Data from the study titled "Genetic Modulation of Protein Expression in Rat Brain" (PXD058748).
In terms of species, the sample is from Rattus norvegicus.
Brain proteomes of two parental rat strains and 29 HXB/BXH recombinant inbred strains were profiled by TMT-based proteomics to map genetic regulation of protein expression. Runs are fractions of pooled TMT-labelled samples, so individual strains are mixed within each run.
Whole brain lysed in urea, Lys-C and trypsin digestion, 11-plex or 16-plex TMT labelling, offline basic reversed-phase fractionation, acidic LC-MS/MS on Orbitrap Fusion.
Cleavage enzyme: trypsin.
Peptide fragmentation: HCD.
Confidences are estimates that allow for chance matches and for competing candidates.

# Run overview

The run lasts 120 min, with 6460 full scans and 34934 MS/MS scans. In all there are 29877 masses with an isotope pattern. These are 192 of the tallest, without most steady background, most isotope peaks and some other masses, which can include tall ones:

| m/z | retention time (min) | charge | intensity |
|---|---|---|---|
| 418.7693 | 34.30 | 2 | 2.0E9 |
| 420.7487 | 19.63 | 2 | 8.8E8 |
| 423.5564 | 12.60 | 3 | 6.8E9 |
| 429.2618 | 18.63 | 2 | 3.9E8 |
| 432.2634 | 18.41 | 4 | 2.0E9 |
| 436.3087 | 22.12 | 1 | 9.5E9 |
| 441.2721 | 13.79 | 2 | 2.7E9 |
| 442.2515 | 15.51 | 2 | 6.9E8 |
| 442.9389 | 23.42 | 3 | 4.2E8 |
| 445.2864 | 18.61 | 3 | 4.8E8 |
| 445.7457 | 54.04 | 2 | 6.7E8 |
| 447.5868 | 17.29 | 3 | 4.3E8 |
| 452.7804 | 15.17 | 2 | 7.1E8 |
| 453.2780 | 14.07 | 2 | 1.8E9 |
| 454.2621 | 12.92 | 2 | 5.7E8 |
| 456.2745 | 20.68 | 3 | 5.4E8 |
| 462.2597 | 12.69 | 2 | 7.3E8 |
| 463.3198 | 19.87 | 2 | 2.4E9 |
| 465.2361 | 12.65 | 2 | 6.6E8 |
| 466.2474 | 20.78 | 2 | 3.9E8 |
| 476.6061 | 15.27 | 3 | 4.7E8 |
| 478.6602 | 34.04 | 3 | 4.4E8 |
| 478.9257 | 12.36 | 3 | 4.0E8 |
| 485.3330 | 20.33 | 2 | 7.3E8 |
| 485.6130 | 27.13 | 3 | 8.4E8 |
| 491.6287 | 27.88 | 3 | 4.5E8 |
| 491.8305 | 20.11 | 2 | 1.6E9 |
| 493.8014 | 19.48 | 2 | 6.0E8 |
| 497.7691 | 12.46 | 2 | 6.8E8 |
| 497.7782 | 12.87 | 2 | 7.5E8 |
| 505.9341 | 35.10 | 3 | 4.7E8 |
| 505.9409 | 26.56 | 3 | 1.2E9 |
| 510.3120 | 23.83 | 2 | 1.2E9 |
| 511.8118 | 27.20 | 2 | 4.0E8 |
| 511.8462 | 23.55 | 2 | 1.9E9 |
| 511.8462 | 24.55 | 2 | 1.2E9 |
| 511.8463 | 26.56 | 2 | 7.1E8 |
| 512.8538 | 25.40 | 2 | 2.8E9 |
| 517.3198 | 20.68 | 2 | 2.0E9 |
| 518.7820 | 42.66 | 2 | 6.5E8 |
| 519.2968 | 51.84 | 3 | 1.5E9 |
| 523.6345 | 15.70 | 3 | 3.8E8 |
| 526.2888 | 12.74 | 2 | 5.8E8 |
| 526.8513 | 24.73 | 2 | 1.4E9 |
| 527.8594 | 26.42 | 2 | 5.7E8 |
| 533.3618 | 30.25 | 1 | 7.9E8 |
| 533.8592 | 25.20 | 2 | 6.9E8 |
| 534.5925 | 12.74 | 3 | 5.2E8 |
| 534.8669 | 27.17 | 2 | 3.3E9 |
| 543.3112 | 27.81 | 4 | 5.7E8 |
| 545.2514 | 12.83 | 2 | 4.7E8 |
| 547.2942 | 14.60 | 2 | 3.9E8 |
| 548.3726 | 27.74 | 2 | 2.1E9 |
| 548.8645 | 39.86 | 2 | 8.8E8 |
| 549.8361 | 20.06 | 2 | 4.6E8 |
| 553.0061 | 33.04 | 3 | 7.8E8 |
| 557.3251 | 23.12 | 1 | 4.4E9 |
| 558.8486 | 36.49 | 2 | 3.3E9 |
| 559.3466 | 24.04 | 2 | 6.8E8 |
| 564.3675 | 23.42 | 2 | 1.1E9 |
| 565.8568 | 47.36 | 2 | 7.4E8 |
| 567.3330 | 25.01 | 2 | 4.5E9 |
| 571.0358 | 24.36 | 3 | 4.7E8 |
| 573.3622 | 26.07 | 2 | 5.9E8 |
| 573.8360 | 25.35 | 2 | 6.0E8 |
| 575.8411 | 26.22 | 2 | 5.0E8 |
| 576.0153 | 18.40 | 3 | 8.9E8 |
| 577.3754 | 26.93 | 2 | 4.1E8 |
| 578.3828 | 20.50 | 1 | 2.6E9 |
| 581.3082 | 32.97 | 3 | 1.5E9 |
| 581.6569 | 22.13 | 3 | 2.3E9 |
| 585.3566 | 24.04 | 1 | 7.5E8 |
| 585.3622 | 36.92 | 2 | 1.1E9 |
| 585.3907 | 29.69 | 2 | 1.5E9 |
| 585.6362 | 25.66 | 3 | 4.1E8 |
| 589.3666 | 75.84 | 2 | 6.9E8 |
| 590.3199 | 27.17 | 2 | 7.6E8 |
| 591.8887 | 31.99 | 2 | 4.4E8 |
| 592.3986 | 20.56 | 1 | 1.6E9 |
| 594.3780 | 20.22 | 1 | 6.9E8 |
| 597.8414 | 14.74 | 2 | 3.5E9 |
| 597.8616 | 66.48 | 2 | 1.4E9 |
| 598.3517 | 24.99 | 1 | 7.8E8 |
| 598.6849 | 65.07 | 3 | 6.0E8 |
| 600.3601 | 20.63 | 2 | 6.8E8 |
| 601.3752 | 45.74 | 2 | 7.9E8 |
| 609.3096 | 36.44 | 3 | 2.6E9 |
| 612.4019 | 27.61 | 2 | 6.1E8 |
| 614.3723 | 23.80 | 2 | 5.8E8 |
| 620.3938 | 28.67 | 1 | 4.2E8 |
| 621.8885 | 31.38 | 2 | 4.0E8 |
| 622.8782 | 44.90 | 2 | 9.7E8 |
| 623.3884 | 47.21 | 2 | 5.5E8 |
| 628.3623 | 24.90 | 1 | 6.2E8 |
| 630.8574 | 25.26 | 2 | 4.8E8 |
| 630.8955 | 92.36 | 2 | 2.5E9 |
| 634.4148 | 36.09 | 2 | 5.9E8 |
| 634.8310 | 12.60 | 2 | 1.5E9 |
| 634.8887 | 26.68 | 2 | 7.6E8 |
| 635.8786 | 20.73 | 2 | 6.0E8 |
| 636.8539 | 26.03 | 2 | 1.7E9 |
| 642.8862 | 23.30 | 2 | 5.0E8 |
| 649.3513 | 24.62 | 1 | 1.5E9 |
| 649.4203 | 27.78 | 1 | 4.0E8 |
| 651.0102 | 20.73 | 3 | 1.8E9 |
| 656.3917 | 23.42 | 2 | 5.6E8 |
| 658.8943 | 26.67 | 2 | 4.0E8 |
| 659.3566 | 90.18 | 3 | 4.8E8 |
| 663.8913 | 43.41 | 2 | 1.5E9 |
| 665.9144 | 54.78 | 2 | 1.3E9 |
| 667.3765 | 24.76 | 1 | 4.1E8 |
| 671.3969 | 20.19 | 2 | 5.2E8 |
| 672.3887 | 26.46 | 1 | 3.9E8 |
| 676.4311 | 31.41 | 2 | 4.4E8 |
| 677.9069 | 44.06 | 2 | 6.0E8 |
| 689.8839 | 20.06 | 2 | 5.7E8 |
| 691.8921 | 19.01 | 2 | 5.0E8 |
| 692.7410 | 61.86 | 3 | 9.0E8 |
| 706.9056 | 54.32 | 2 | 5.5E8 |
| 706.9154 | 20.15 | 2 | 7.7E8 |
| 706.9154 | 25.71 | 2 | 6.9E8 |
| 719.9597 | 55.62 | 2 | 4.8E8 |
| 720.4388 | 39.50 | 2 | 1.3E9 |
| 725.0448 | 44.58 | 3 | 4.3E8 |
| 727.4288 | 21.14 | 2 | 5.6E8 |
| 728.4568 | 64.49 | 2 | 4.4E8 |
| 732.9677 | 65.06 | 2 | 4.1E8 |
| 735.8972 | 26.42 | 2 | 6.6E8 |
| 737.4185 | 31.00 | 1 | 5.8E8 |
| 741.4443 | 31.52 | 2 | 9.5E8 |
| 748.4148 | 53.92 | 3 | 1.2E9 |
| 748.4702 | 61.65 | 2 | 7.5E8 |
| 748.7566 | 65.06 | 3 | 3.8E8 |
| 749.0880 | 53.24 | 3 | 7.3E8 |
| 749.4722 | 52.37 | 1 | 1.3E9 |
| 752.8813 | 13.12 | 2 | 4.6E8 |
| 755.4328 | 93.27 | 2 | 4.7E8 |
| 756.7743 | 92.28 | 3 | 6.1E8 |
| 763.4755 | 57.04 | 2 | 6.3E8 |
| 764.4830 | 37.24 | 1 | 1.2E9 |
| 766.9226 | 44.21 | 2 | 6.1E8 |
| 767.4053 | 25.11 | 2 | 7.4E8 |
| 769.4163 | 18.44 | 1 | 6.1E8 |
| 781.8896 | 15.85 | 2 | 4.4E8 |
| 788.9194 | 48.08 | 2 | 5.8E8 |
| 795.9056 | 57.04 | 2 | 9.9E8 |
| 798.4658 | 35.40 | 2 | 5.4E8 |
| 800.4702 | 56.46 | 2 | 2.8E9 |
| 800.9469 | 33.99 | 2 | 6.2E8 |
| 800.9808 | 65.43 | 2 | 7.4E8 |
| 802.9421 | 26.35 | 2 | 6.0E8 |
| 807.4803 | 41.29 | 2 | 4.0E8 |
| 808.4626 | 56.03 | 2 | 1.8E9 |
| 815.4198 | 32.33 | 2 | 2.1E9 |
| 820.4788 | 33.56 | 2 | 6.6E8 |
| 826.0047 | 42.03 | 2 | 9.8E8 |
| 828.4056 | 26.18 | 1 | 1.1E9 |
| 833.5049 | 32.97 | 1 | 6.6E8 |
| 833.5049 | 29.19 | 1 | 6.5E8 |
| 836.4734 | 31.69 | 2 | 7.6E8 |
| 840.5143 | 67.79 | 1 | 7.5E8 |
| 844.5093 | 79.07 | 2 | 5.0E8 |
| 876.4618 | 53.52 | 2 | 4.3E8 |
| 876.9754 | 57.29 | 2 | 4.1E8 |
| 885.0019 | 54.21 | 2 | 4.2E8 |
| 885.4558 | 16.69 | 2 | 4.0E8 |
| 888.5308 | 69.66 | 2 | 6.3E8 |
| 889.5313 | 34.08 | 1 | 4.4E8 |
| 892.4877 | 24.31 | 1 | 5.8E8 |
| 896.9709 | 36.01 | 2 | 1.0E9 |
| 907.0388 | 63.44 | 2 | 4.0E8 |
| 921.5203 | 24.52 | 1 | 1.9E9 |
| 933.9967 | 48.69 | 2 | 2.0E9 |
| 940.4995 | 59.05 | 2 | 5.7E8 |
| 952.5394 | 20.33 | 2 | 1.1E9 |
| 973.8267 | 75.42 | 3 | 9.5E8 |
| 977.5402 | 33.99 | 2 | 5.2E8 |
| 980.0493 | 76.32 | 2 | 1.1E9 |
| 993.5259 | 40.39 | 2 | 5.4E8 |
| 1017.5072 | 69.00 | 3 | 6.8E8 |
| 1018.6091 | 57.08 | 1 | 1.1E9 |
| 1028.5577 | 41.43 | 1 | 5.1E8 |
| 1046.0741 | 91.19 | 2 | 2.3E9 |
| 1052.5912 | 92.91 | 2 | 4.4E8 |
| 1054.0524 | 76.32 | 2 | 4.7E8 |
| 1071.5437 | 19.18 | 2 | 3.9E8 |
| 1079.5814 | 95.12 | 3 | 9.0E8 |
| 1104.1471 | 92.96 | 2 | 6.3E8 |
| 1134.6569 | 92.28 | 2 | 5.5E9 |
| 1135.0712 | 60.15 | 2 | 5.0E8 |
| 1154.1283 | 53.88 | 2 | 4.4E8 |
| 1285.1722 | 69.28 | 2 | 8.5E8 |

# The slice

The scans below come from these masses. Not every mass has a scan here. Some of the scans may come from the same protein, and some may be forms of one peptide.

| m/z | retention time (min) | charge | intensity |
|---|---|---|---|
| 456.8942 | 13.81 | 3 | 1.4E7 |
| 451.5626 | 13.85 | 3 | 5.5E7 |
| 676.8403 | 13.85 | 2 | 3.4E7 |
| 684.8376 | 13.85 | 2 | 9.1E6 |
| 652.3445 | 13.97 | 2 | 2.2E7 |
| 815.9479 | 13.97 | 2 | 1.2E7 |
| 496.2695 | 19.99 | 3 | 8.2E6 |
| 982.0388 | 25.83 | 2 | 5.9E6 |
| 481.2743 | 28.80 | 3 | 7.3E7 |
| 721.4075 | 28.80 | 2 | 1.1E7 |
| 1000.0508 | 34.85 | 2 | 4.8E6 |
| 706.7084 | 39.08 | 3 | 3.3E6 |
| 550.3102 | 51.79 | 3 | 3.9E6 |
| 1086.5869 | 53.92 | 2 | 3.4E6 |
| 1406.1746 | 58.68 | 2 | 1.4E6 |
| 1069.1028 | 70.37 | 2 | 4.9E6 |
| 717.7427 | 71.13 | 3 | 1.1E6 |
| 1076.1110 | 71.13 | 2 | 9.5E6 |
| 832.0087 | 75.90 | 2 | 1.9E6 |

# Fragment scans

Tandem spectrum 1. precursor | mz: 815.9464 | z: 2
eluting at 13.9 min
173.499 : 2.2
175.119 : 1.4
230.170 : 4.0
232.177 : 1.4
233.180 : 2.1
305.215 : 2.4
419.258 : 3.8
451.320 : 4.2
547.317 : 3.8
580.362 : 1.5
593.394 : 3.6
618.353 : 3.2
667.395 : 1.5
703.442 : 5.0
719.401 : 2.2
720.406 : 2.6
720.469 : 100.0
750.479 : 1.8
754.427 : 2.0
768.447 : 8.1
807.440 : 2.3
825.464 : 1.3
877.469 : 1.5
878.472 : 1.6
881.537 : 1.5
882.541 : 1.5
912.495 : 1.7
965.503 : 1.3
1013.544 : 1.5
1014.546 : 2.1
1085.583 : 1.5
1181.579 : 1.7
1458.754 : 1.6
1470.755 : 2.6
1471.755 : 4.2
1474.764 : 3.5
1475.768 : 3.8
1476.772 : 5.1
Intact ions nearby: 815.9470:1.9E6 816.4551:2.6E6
Potential peptides: {"(tmtpro)-NQATSASSEK(tmtpro)": "99%"}
Protein: Centrosomal protein 170 (Cep170, A0A0G2K315)
Assigned peaks: intact tag 305.22; b1 419.26; y1 451.32; b2 547.32; y2 580.36; b3 618.35; y3 667.40; b4 719.40; y4 754.43; p-NH3^2 807.44; y5 825.46; b6 877.47; b6 13C 878.47; y6 912.50; y7 1013.54

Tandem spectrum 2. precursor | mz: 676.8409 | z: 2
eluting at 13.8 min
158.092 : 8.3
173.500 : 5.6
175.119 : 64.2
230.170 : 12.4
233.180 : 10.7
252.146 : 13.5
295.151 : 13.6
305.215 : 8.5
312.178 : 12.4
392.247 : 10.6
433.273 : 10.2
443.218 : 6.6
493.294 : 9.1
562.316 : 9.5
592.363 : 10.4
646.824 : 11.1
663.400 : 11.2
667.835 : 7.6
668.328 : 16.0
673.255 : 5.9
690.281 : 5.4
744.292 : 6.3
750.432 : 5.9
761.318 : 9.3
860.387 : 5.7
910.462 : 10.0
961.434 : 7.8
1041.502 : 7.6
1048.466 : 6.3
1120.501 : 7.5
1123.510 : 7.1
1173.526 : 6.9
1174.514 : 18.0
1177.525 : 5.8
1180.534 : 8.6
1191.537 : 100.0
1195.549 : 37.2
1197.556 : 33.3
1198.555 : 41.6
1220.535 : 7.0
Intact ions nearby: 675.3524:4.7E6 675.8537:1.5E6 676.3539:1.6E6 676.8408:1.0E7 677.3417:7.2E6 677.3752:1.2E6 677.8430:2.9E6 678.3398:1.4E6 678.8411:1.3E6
Potential peptides: {"(tmtpro)-STVASC(cam)MHR": "99%"}
Protein: Calcium/calmodulin-dependent protein kinase type II subunit alpha (Camk2a, P11275)
Assigned peaks: y1-NH3 158.09; y1 175.12; y2-NH3 295.15; intact tag 305.22; y2 312.18; b1 392.25; y3 443.22; b2 493.29; b3 592.36; b4 663.40; p-H2O^2 667.84; p-NH3^2 668.33; y5-NH3 673.26; y5 690.28; y6-NH3 744.29; b5 750.43; y6 761.32; y7 860.39; b6 910.46; y8 961.43; b7 1041.50

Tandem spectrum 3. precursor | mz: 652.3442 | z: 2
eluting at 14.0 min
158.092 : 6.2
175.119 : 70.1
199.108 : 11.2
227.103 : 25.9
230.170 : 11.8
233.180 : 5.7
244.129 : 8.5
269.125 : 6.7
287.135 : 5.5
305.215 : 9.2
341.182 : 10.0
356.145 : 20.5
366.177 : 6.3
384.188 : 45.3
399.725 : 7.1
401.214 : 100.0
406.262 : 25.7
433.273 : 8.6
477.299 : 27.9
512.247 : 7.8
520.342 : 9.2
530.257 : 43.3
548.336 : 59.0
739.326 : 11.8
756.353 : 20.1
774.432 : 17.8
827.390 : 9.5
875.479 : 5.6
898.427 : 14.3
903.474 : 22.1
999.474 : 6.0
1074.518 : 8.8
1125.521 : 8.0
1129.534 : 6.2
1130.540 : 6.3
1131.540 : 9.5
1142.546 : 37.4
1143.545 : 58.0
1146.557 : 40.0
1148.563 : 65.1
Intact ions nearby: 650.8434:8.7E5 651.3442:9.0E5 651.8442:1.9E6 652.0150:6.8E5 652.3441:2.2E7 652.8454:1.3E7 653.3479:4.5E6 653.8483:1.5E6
Potential peptides: {"(tmtpro)-TAAPEEPER": "99%"}
Protein: SH3 and multiple ankyrin repeat domains protein 1 (Shank1, Q9WV48)
Assigned peaks: y1-NH3 158.09; y1 175.12; int(PE-CO) 199.11; int(PE) 227.10; y2-NH3 287.14; intact tag 305.22; int(PEE) 356.15; y3-NH3 384.19; y3 401.21; b1 406.26; b2 477.30; y4-H2O 512.25; a3 520.34; y4 530.26; b3 548.34; y6-NH3 739.33; y6 756.35; b5 774.43; y7 827.39; a6 875.48; y8 898.43; b6 903.47

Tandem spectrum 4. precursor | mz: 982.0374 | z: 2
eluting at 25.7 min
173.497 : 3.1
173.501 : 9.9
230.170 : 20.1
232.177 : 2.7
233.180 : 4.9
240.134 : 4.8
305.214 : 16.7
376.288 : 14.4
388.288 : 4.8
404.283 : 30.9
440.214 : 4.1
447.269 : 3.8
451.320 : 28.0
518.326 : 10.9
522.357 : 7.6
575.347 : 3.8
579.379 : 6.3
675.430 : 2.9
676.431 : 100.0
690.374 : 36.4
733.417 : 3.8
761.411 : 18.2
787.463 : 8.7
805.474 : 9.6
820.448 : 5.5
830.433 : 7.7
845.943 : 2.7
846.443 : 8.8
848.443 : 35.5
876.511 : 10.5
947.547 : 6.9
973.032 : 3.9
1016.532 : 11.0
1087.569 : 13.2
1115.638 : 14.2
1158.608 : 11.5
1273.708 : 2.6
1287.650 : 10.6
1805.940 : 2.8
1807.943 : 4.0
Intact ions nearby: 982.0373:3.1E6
Potential peptides: {"(tmtpro)-VNGDASPAAAEPGAK(tmtpro)": "99%"}
Protein: Myristoylated alanine-rich C-kinase substrate (Marcks, P30009)
Assigned peaks: int(PAA) 240.13; intact tag 305.21; a1 376.29; b1 404.28; int(PAAAE) 440.21; y1 451.32; b2 518.33; y2 522.36; b3 575.35; y3 579.38; y4 676.43; b4 690.37; a5 733.42; b5 761.41; y5-H2O 787.46; y5 805.47; a6 820.45; b6-H2O 830.43; b6 848.44; y6 876.51; y7 947.55; p-H2O^2 973.03; b8 1016.53; b9 1087.57; y9 1115.64; b10 1158.61; y11 1273.71; b11 1287.65

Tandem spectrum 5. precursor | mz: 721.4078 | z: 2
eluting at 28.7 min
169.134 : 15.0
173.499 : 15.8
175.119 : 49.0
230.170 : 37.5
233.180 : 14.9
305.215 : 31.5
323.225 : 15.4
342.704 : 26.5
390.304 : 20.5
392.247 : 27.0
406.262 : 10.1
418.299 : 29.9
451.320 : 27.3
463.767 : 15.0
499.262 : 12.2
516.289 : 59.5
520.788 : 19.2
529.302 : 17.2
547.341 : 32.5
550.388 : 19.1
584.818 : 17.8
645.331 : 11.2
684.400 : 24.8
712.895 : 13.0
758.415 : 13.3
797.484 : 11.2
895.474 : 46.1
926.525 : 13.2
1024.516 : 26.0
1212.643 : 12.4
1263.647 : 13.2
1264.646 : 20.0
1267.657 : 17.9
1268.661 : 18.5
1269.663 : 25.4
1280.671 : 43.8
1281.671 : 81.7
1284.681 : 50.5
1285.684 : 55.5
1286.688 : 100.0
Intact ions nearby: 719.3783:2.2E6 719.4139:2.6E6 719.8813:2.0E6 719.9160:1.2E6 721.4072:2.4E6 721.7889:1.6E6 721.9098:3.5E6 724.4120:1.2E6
Potential peptides: {"(tmtpro)-LEHLENQVR": "99%"}
Protein: Bri3 binding protein (Bri3bp, Q5U3Z5)
Assigned peaks: y1 175.12; intact tag 305.22; a1 390.30; b1 418.30; b5^2 463.77; y4-NH3 499.26; y4 516.29; b6^2 520.79; b2 547.34; b7^2 584.82; y5 645.33; b3 684.40; p-NH3^2 712.90; y6 758.42; b4 797.48; y7 895.47; b5 926.53; y8 1024.52

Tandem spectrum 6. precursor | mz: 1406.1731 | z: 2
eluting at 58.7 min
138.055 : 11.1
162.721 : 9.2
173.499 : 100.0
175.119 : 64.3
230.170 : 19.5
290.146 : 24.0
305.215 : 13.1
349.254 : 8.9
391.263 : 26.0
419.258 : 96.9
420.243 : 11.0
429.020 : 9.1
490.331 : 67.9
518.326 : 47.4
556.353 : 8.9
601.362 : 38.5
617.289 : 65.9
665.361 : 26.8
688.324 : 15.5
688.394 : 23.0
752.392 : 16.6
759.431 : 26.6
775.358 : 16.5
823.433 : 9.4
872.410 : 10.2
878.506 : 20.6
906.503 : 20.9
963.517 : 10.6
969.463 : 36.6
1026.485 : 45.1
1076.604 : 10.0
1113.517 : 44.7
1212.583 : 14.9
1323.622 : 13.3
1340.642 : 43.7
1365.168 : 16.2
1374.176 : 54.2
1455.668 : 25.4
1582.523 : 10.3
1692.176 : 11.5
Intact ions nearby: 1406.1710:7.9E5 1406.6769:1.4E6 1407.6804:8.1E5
Potential peptides: {"(tmtpro)-NVM(ox)SAFGLTDDQVSGPPSAPTEDR": "99%"}
Protein: RCG52996, isoform CRA_a (Tfg, Q6AYR1)
Assigned peaks: y1 175.12; y2 290.15; intact tag 305.22; a1 391.26; b1 419.26; a2 490.33; b2 518.33; b3-CH4SO 601.36; y5 617.29; b3 665.36; y6 688.32; b4-CH4SO 688.39; b4 752.39; b5-CH4SO 759.43; y7 775.36; b5 823.43; y8 872.41; b6-CH4SO 906.50; b7-CH4SO 963.52; y9 969.46; y10 1026.49; b8-CH4SO 1076.60; y11 1113.52; y12 1212.58; y13-NH3 1323.62; y13 1340.64; p-CH4SO^2 1374.18; y14 1455.67

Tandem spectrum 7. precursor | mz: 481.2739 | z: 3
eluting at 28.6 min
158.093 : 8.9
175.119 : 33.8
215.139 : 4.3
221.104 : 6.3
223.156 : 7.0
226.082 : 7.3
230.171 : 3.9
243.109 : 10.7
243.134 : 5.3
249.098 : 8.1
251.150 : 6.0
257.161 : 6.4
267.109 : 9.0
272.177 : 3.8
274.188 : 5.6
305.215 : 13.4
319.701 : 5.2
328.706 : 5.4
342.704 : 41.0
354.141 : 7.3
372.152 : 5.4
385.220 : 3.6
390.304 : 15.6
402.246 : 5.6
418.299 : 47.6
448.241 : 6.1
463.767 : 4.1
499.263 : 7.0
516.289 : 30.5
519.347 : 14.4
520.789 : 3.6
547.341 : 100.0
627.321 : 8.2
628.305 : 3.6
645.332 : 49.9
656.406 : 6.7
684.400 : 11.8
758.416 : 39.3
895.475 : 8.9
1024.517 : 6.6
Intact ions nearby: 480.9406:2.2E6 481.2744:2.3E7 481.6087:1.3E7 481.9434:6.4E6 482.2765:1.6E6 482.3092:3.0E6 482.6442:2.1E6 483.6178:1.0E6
Same neutral mass as scan 5, in a different charge state and at about the same time. Shared peaks include that scan's b5^2, b6^2, y1, y4, y5, y6, y7 and y8.
Potential peptides: {"(tmtpro)-LEHLENQVR": "99%"}
Protein: Bri3 binding protein (Bri3bp, Q5U3Z5)
Assigned peaks: y1-NH3 158.09; y1 175.12; int(LE-CO) 215.14; int(HL-CO) 223.16; int(NQ) 243.11; int(LE) 243.13; int(EH-H2O) 249.10; int(HL) 251.15; y2-NH3 257.16; int(EH) 267.11; y2 274.19; intact tag 305.22; b3^2 342.70; int(ENQ-H2O) 354.14; int(ENQ) 372.15; y3-NH3 385.22; a1 390.30; y3 402.25; b1 418.30; y7^2 448.24; b5^2 463.77; y4-NH3 499.26; y4 516.29; a2 519.35; b6^2 520.79; b2 547.34; y5-H2O 627.32; y5-NH3 628.31; y5 645.33; a3 656.41; b3 684.40; y6 758.42; y7 895.48; y8 1024.52

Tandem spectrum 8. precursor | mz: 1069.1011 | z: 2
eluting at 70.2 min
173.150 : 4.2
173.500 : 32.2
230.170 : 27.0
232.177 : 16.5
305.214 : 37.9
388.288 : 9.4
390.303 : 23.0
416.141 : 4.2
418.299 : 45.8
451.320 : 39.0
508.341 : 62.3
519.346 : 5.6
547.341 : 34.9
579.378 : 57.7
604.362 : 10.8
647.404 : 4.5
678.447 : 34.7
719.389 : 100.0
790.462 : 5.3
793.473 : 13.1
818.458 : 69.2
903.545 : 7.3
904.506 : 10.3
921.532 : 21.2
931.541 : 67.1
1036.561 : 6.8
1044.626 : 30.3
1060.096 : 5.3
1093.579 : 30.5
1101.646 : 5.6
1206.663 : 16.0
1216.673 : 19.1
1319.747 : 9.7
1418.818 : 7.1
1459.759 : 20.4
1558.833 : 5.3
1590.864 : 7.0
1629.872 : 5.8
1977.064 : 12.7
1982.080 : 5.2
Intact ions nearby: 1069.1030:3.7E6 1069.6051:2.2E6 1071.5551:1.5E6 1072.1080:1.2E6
Potential peptides: {"(tmtpro)-LEGDVLLGDQDVAGK(tmtpro)": "99%"}
Protein: AHNAK nucleoprotein 2 (Ahnak2, A0A8I6AAE1)
Assigned peaks: intact tag 305.21; a1 390.30; int(GDQD) 416.14; b1 418.30; y1 451.32; y2 508.34; a2 519.35; b2 547.34; y3 579.38; b3 604.36; y4 678.45; b4 719.39; a5 790.46; y5 793.47; b5 818.46; a6 903.55; y6-NH3 904.51; y6 921.53; b6 931.54; y7 1036.56; b7 1044.63; p-H2O^2 1060.10; y8 1093.58; b8 1101.65; y9 1206.66; b9 1216.67; y10 1319.75; y11 1418.82; b11 1459.76; b12 1558.83; y13 1590.86; b13 1629.87

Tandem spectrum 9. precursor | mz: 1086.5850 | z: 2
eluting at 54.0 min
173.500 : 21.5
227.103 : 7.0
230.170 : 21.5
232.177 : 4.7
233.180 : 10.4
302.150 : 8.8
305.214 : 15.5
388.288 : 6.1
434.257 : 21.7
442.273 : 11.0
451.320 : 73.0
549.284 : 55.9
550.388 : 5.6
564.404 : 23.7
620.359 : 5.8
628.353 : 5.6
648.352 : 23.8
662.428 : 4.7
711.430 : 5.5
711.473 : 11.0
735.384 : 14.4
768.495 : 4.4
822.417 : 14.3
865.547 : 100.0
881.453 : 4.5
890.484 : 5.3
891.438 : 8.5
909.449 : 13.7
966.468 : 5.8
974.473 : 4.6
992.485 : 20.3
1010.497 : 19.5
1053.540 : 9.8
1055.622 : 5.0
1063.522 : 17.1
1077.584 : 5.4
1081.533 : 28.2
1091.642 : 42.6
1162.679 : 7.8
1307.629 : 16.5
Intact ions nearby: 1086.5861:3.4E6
Potential peptides: {"(tmtpro)-EDVSSSTAPEPGFLK(tmtpro)": "99%"}
Protein: Lysosomal-trafficking regulator (Lyst, A0A8I6B436)
Assigned peaks: int(PE) 227.10; int(PGF) 302.15; intact tag 305.21; b1 434.26; y1 451.32; b2 549.28; y2 564.40; a3 620.36; b3 648.35; y3 711.47; b4 735.38; y4 768.50; b5 822.42; y5 865.55; a6 881.45; b6-H2O 891.44; b6 909.45; b7-H2O 992.49; b7 1010.50; a8 1053.54; b8-H2O 1063.52; p-H2O^2 1077.58; b8 1081.53; y7 1091.64; y8 1162.68; b10 1307.63

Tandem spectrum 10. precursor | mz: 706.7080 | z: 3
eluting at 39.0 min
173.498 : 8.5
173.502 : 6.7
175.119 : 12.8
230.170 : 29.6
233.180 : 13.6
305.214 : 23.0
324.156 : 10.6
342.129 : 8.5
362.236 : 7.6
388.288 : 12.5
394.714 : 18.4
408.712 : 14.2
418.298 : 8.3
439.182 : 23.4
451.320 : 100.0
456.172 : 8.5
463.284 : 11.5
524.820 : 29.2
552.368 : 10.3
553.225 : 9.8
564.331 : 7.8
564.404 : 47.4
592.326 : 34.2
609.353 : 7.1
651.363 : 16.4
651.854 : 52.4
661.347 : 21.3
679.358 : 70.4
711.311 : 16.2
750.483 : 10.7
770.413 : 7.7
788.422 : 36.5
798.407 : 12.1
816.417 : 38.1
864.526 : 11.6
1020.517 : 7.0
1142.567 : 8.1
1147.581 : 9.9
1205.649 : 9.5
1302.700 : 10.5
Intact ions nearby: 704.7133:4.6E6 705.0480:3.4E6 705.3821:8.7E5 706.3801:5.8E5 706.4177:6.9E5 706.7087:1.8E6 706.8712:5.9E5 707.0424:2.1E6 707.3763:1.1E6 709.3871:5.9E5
Potential peptides: {"(tmtpro)-GTESHPPEDNWLK(tmtpro)": "99%"}
Protein: TGF-beta activated kinase 1/MAP3K7 binding protein 1 (Tab1, A0A0U1RRU5)
Assigned peaks: intact tag 305.21; int(PPE) 324.16; int(PED) 342.13; b1 362.24; b5^2 408.71; int(PPED) 439.18; y1 451.32; int(PEDN) 456.17; b2 463.28; int(PPEDN) 553.23; a3 564.33; y2 564.40; b3 592.33; a4 651.36; y8^2 651.85; b4-H2O 661.35; b4 679.36; y3 750.48; a5 788.42; b5-H2O 798.41; b5 816.42; y4 864.53; y7 1205.65; y8 1302.70

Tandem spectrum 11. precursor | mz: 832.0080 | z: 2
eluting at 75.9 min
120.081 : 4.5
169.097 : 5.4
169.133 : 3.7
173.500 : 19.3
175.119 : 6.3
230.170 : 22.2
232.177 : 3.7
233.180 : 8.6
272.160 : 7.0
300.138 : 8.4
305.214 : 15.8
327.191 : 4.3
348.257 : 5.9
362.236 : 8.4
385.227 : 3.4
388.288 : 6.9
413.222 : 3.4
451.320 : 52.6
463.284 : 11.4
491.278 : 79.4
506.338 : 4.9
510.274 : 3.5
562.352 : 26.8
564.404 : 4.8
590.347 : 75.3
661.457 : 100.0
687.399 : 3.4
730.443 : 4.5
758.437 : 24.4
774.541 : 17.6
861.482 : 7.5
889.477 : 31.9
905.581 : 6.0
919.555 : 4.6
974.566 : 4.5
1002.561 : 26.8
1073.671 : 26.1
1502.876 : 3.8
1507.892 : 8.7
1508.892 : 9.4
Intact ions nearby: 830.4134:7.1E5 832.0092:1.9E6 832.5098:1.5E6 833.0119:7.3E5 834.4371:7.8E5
Potential peptides: {"(tmtpro)-GEVPAMLPLK(tmtpro)": "99%"}
Protein: Transmembrane protein 223 (Tmem223, D4AC93)
Assigned peaks: int(PA) 169.10; int(PAM) 300.14; intact tag 305.21; b1 362.24; int(PAML) 413.22; y1 451.32; a2 463.28; b2 491.28; int(PAMLP) 510.27; a3 562.35; y2 564.40; b3 590.35; y3 661.46; b4 687.40; a5 730.44; b5 758.44; y4 774.54; a6 861.48; b6 889.48; y5 905.58; a7 974.57; b7 1002.56; y7 1073.67

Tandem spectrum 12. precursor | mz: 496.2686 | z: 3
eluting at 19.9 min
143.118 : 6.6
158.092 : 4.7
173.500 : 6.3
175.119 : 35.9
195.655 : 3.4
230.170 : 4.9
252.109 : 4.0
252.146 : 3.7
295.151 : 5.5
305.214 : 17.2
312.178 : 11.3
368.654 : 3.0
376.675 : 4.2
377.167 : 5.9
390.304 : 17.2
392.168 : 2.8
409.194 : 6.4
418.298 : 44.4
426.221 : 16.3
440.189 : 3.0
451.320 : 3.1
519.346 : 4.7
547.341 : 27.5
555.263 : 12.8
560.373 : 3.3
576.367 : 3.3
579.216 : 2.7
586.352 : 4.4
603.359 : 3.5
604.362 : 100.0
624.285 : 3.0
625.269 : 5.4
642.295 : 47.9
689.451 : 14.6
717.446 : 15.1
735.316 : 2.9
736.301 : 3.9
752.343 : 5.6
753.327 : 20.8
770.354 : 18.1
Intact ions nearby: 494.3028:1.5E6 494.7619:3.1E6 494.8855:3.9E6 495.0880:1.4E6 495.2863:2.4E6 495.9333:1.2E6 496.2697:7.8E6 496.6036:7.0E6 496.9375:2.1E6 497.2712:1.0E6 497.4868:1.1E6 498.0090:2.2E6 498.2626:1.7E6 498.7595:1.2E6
Potential peptides: {"(tmtpro)-LEGLQSENHR": "99%"}
Protein: Gamma-aminobutyric acid type B receptor subunit 2 (Gabbr2, O88871)
Assigned peaks: y1-NH3 158.09; y1 175.12; int(NH) 252.11; y2-NH3 295.15; intact tag 305.21; y2 312.18; y6-H2O^2 376.68; y6-NH3^2 377.17; a1 390.30; y3-NH3 409.19; b1 418.30; y3 426.22; a2 519.35; b2 547.34; y4 555.26; a3 576.37; b3-H2O 586.35; b3 604.36; y5-H2O 624.29; y5-NH3 625.27; y5 642.30; a4 689.45; b4 717.45; y6-H2O 752.34; y6-NH3 753.33; y6 770.35

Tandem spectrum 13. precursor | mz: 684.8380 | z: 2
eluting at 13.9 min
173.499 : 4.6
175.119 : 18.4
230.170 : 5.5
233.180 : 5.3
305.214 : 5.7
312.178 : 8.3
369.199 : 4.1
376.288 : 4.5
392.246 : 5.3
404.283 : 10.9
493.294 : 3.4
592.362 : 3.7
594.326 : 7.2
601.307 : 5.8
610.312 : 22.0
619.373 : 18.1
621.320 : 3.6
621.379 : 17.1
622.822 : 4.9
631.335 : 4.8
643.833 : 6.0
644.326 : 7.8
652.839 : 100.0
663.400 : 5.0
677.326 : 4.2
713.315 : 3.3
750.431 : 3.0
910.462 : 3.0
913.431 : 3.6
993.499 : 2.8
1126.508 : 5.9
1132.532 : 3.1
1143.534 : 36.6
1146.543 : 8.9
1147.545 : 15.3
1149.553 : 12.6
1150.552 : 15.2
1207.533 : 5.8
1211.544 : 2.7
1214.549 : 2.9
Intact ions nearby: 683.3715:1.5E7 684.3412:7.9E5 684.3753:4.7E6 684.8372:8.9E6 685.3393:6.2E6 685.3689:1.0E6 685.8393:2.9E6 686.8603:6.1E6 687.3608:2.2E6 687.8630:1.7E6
Relative to scan 2, the neutral mass is about 15.99 Da heavier. Shared peaks include that scan's b1, b2, b3, b4, b5, b6, y1 and y2.
Potential peptides: {"(tmtpro)-STVASC(cam)M(ox)HR": "90%"}
Protein: Calcium/calmodulin-dependent protein kinase type II subunit alpha (Camk2a, P11275)
Assigned peaks: y1 175.12; intact tag 305.21; y2 312.18; b1 392.25; b2 493.29; b3 592.36; p-CH4SO^2 652.84; b4 663.40; y6-CH4SO 713.32; b5 750.43; b6 910.46; y8-CH4SO 913.43; b7-CH4SO 993.50

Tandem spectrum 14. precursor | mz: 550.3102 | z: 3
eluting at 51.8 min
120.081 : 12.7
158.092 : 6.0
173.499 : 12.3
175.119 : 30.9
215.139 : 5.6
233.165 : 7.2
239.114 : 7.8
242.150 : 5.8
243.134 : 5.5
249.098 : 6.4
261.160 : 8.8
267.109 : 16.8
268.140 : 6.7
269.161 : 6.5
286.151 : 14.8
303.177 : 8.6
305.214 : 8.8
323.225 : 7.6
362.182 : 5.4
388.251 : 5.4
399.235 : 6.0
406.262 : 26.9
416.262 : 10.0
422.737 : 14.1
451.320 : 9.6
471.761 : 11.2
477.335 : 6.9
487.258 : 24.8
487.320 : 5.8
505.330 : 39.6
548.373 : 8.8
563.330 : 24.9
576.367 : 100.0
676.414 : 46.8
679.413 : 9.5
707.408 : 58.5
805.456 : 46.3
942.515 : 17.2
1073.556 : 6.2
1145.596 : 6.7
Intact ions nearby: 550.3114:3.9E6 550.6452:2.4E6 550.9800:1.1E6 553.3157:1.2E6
Potential peptides: {"(tmtpro)-TVAMHEIFLQR": "99%"}
Protein: Sorting nexin (Snx32, F1LU14)
Assigned peaks: imm F 120.08; y1-NH3 158.09; y1 175.12; int(EI-CO) 215.14; int(IF-CO) 233.17; int(HE-CO) 239.11; int(LQ) 242.15; int(EI) 243.13; int(HE-H2O) 249.10; int(IF) 261.16; int(HE) 267.11; y2-NH3 286.15; y2 303.18; intact tag 305.21; y3-NH3 399.24; b1 406.26; y3 416.26; b5^2 422.74; y7^2 471.76; a2 477.34; b6^2 487.26; b2-H2O 487.32; b2 505.33; a3 548.37; y4 563.33; b3 576.37; y5 676.41; a4 679.41; b4 707.41; y6 805.46; y7 942.52; y8 1073.56

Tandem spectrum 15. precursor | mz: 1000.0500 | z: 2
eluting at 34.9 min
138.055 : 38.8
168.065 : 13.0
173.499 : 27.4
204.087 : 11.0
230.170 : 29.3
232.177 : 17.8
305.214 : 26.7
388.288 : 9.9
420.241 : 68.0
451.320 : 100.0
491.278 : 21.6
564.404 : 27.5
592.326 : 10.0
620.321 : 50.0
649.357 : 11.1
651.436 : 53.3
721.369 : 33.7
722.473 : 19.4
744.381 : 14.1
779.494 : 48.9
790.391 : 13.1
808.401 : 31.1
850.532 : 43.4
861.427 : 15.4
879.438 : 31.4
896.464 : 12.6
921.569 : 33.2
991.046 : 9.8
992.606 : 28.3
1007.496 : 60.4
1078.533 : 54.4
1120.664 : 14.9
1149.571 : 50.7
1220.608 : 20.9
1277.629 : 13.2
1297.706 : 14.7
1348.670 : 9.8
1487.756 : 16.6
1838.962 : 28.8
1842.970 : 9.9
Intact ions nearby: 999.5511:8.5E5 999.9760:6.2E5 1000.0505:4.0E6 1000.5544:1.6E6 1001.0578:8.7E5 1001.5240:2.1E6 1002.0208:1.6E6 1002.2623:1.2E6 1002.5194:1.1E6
Potential peptides: {"(tmtpro)-DAETSAQAAAGASLK(tmtpro)": "99%"}
Protein: AHNAK nucleoprotein 2 (Ahnak2, A0A8I6AAE1)
Assigned peaks: intact tag 305.21; b1 420.24; y1 451.32; b2 491.28; y2 564.40; a3 592.33; b3 620.32; y3 651.44; b4 721.37; y4 722.47; y5 779.49; b5-H2O 790.39; b5 808.40; y6 850.53; b6-H2O 861.43; b6 879.44; y7 921.57; p-H2O^2 991.05; y8 992.61; b7 1007.50; b8 1078.53; y9 1120.66; b9 1149.57; b10 1220.61; b11 1277.63; b12 1348.67

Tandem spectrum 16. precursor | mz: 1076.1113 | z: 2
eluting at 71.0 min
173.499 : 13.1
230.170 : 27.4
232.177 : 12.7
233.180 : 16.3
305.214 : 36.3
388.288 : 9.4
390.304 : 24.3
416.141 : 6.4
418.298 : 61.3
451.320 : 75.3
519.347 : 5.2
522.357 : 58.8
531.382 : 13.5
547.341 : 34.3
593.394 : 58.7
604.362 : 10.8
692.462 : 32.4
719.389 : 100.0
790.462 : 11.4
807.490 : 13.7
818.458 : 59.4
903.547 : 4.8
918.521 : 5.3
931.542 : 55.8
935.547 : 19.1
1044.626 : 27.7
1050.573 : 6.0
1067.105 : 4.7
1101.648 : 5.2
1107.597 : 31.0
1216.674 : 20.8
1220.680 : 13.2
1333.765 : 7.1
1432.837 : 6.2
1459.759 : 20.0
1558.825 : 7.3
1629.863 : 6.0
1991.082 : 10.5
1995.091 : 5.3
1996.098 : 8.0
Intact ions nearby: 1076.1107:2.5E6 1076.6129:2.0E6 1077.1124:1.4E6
Potential peptides: {"(tmtpro)-LEGDVLLGDQDVAAK(tmtpro)": "99%"}
Protein: AHNAK nucleoprotein 2 (Ahnak2, A0A8I6AAE1)
Assigned peaks: intact tag 305.21; a1 390.30; int(GDQD) 416.14; b1 418.30; y1 451.32; a2 519.35; y2 522.36; b2 547.34; y3 593.39; b3 604.36; y4 692.46; b4 719.39; y5-NH3 790.46; y5 807.49; b5 818.46; a6 903.55; y6-NH3 918.52; b6 931.54; y6 935.55; b7 1044.63; y7 1050.57; p-H2O^2 1067.11; b8 1101.65; y8 1107.60; b9 1216.67; y9 1220.68; y10 1333.77; y11 1432.84; b11 1459.76; b12 1558.83; b13 1629.86

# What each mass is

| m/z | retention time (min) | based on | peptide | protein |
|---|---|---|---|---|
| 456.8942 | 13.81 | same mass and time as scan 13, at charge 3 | (tmtpro)-STVASC(cam)M(ox)HR | Camk2a |
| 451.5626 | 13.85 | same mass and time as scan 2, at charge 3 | (tmtpro)-STVASC(cam)MHR | Camk2a |
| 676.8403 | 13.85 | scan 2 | (tmtpro)-STVASC(cam)MHR | Camk2a |
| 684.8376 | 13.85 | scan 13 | (tmtpro)-STVASC(cam)M(ox)HR | Camk2a |
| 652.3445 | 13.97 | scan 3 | (tmtpro)-TAAPEEPER | Shank1 |
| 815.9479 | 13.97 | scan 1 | (tmtpro)-NQATSASSEK(tmtpro) | Cep170 |
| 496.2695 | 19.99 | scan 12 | (tmtpro)-LEGLQSENHR | Gabbr2 |
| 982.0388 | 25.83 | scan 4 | (tmtpro)-VNGDASPAAAEPGAK(tmtpro) | Marcks |
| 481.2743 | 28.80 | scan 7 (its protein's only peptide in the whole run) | (tmtpro)-LEHLENQVR | Bri3bp (rests on one peptide) |
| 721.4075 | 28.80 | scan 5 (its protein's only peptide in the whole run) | (tmtpro)-LEHLENQVR | Bri3bp (rests on one peptide) |
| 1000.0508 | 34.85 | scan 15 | (tmtpro)-DAETSAQAAAGASLK(tmtpro) | Ahnak2 |
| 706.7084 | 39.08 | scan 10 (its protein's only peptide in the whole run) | (tmtpro)-GTESHPPEDNWLK(tmtpro) | Tab1 (rests on one peptide) |
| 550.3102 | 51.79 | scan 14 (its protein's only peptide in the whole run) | (tmtpro)-TVAMHEIFLQR | Snx32 (rests on one peptide) |
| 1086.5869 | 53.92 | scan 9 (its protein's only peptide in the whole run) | (tmtpro)-EDVSSSTAPEPGFLK(tmtpro) | Lyst (rests on one peptide) |
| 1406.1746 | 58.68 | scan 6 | (tmtpro)-NVM(ox)SAFGLTDDQVSGPPSAPTEDR | Tfg |
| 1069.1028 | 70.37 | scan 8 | (tmtpro)-LEGDVLLGDQDVAGK(tmtpro) | Ahnak2 |
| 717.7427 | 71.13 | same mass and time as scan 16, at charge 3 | (tmtpro)-LEGDVLLGDQDVAAK(tmtpro) | Ahnak2 |
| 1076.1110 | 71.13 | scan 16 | (tmtpro)-LEGDVLLGDQDVAAK(tmtpro) | Ahnak2 |
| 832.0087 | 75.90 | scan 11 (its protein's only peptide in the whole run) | (tmtpro)-GEVPAMLPLK(tmtpro) | Tmem223 (rests on one peptide) |

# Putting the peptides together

- Scans 8, 15 and 16: 3 peptides of AHNAK nucleoprotein 2 (Ahnak2, A0A8I6AAE1). These scans cover residues 307-321, 560-574 and 3301-3315 of its 7434 residues.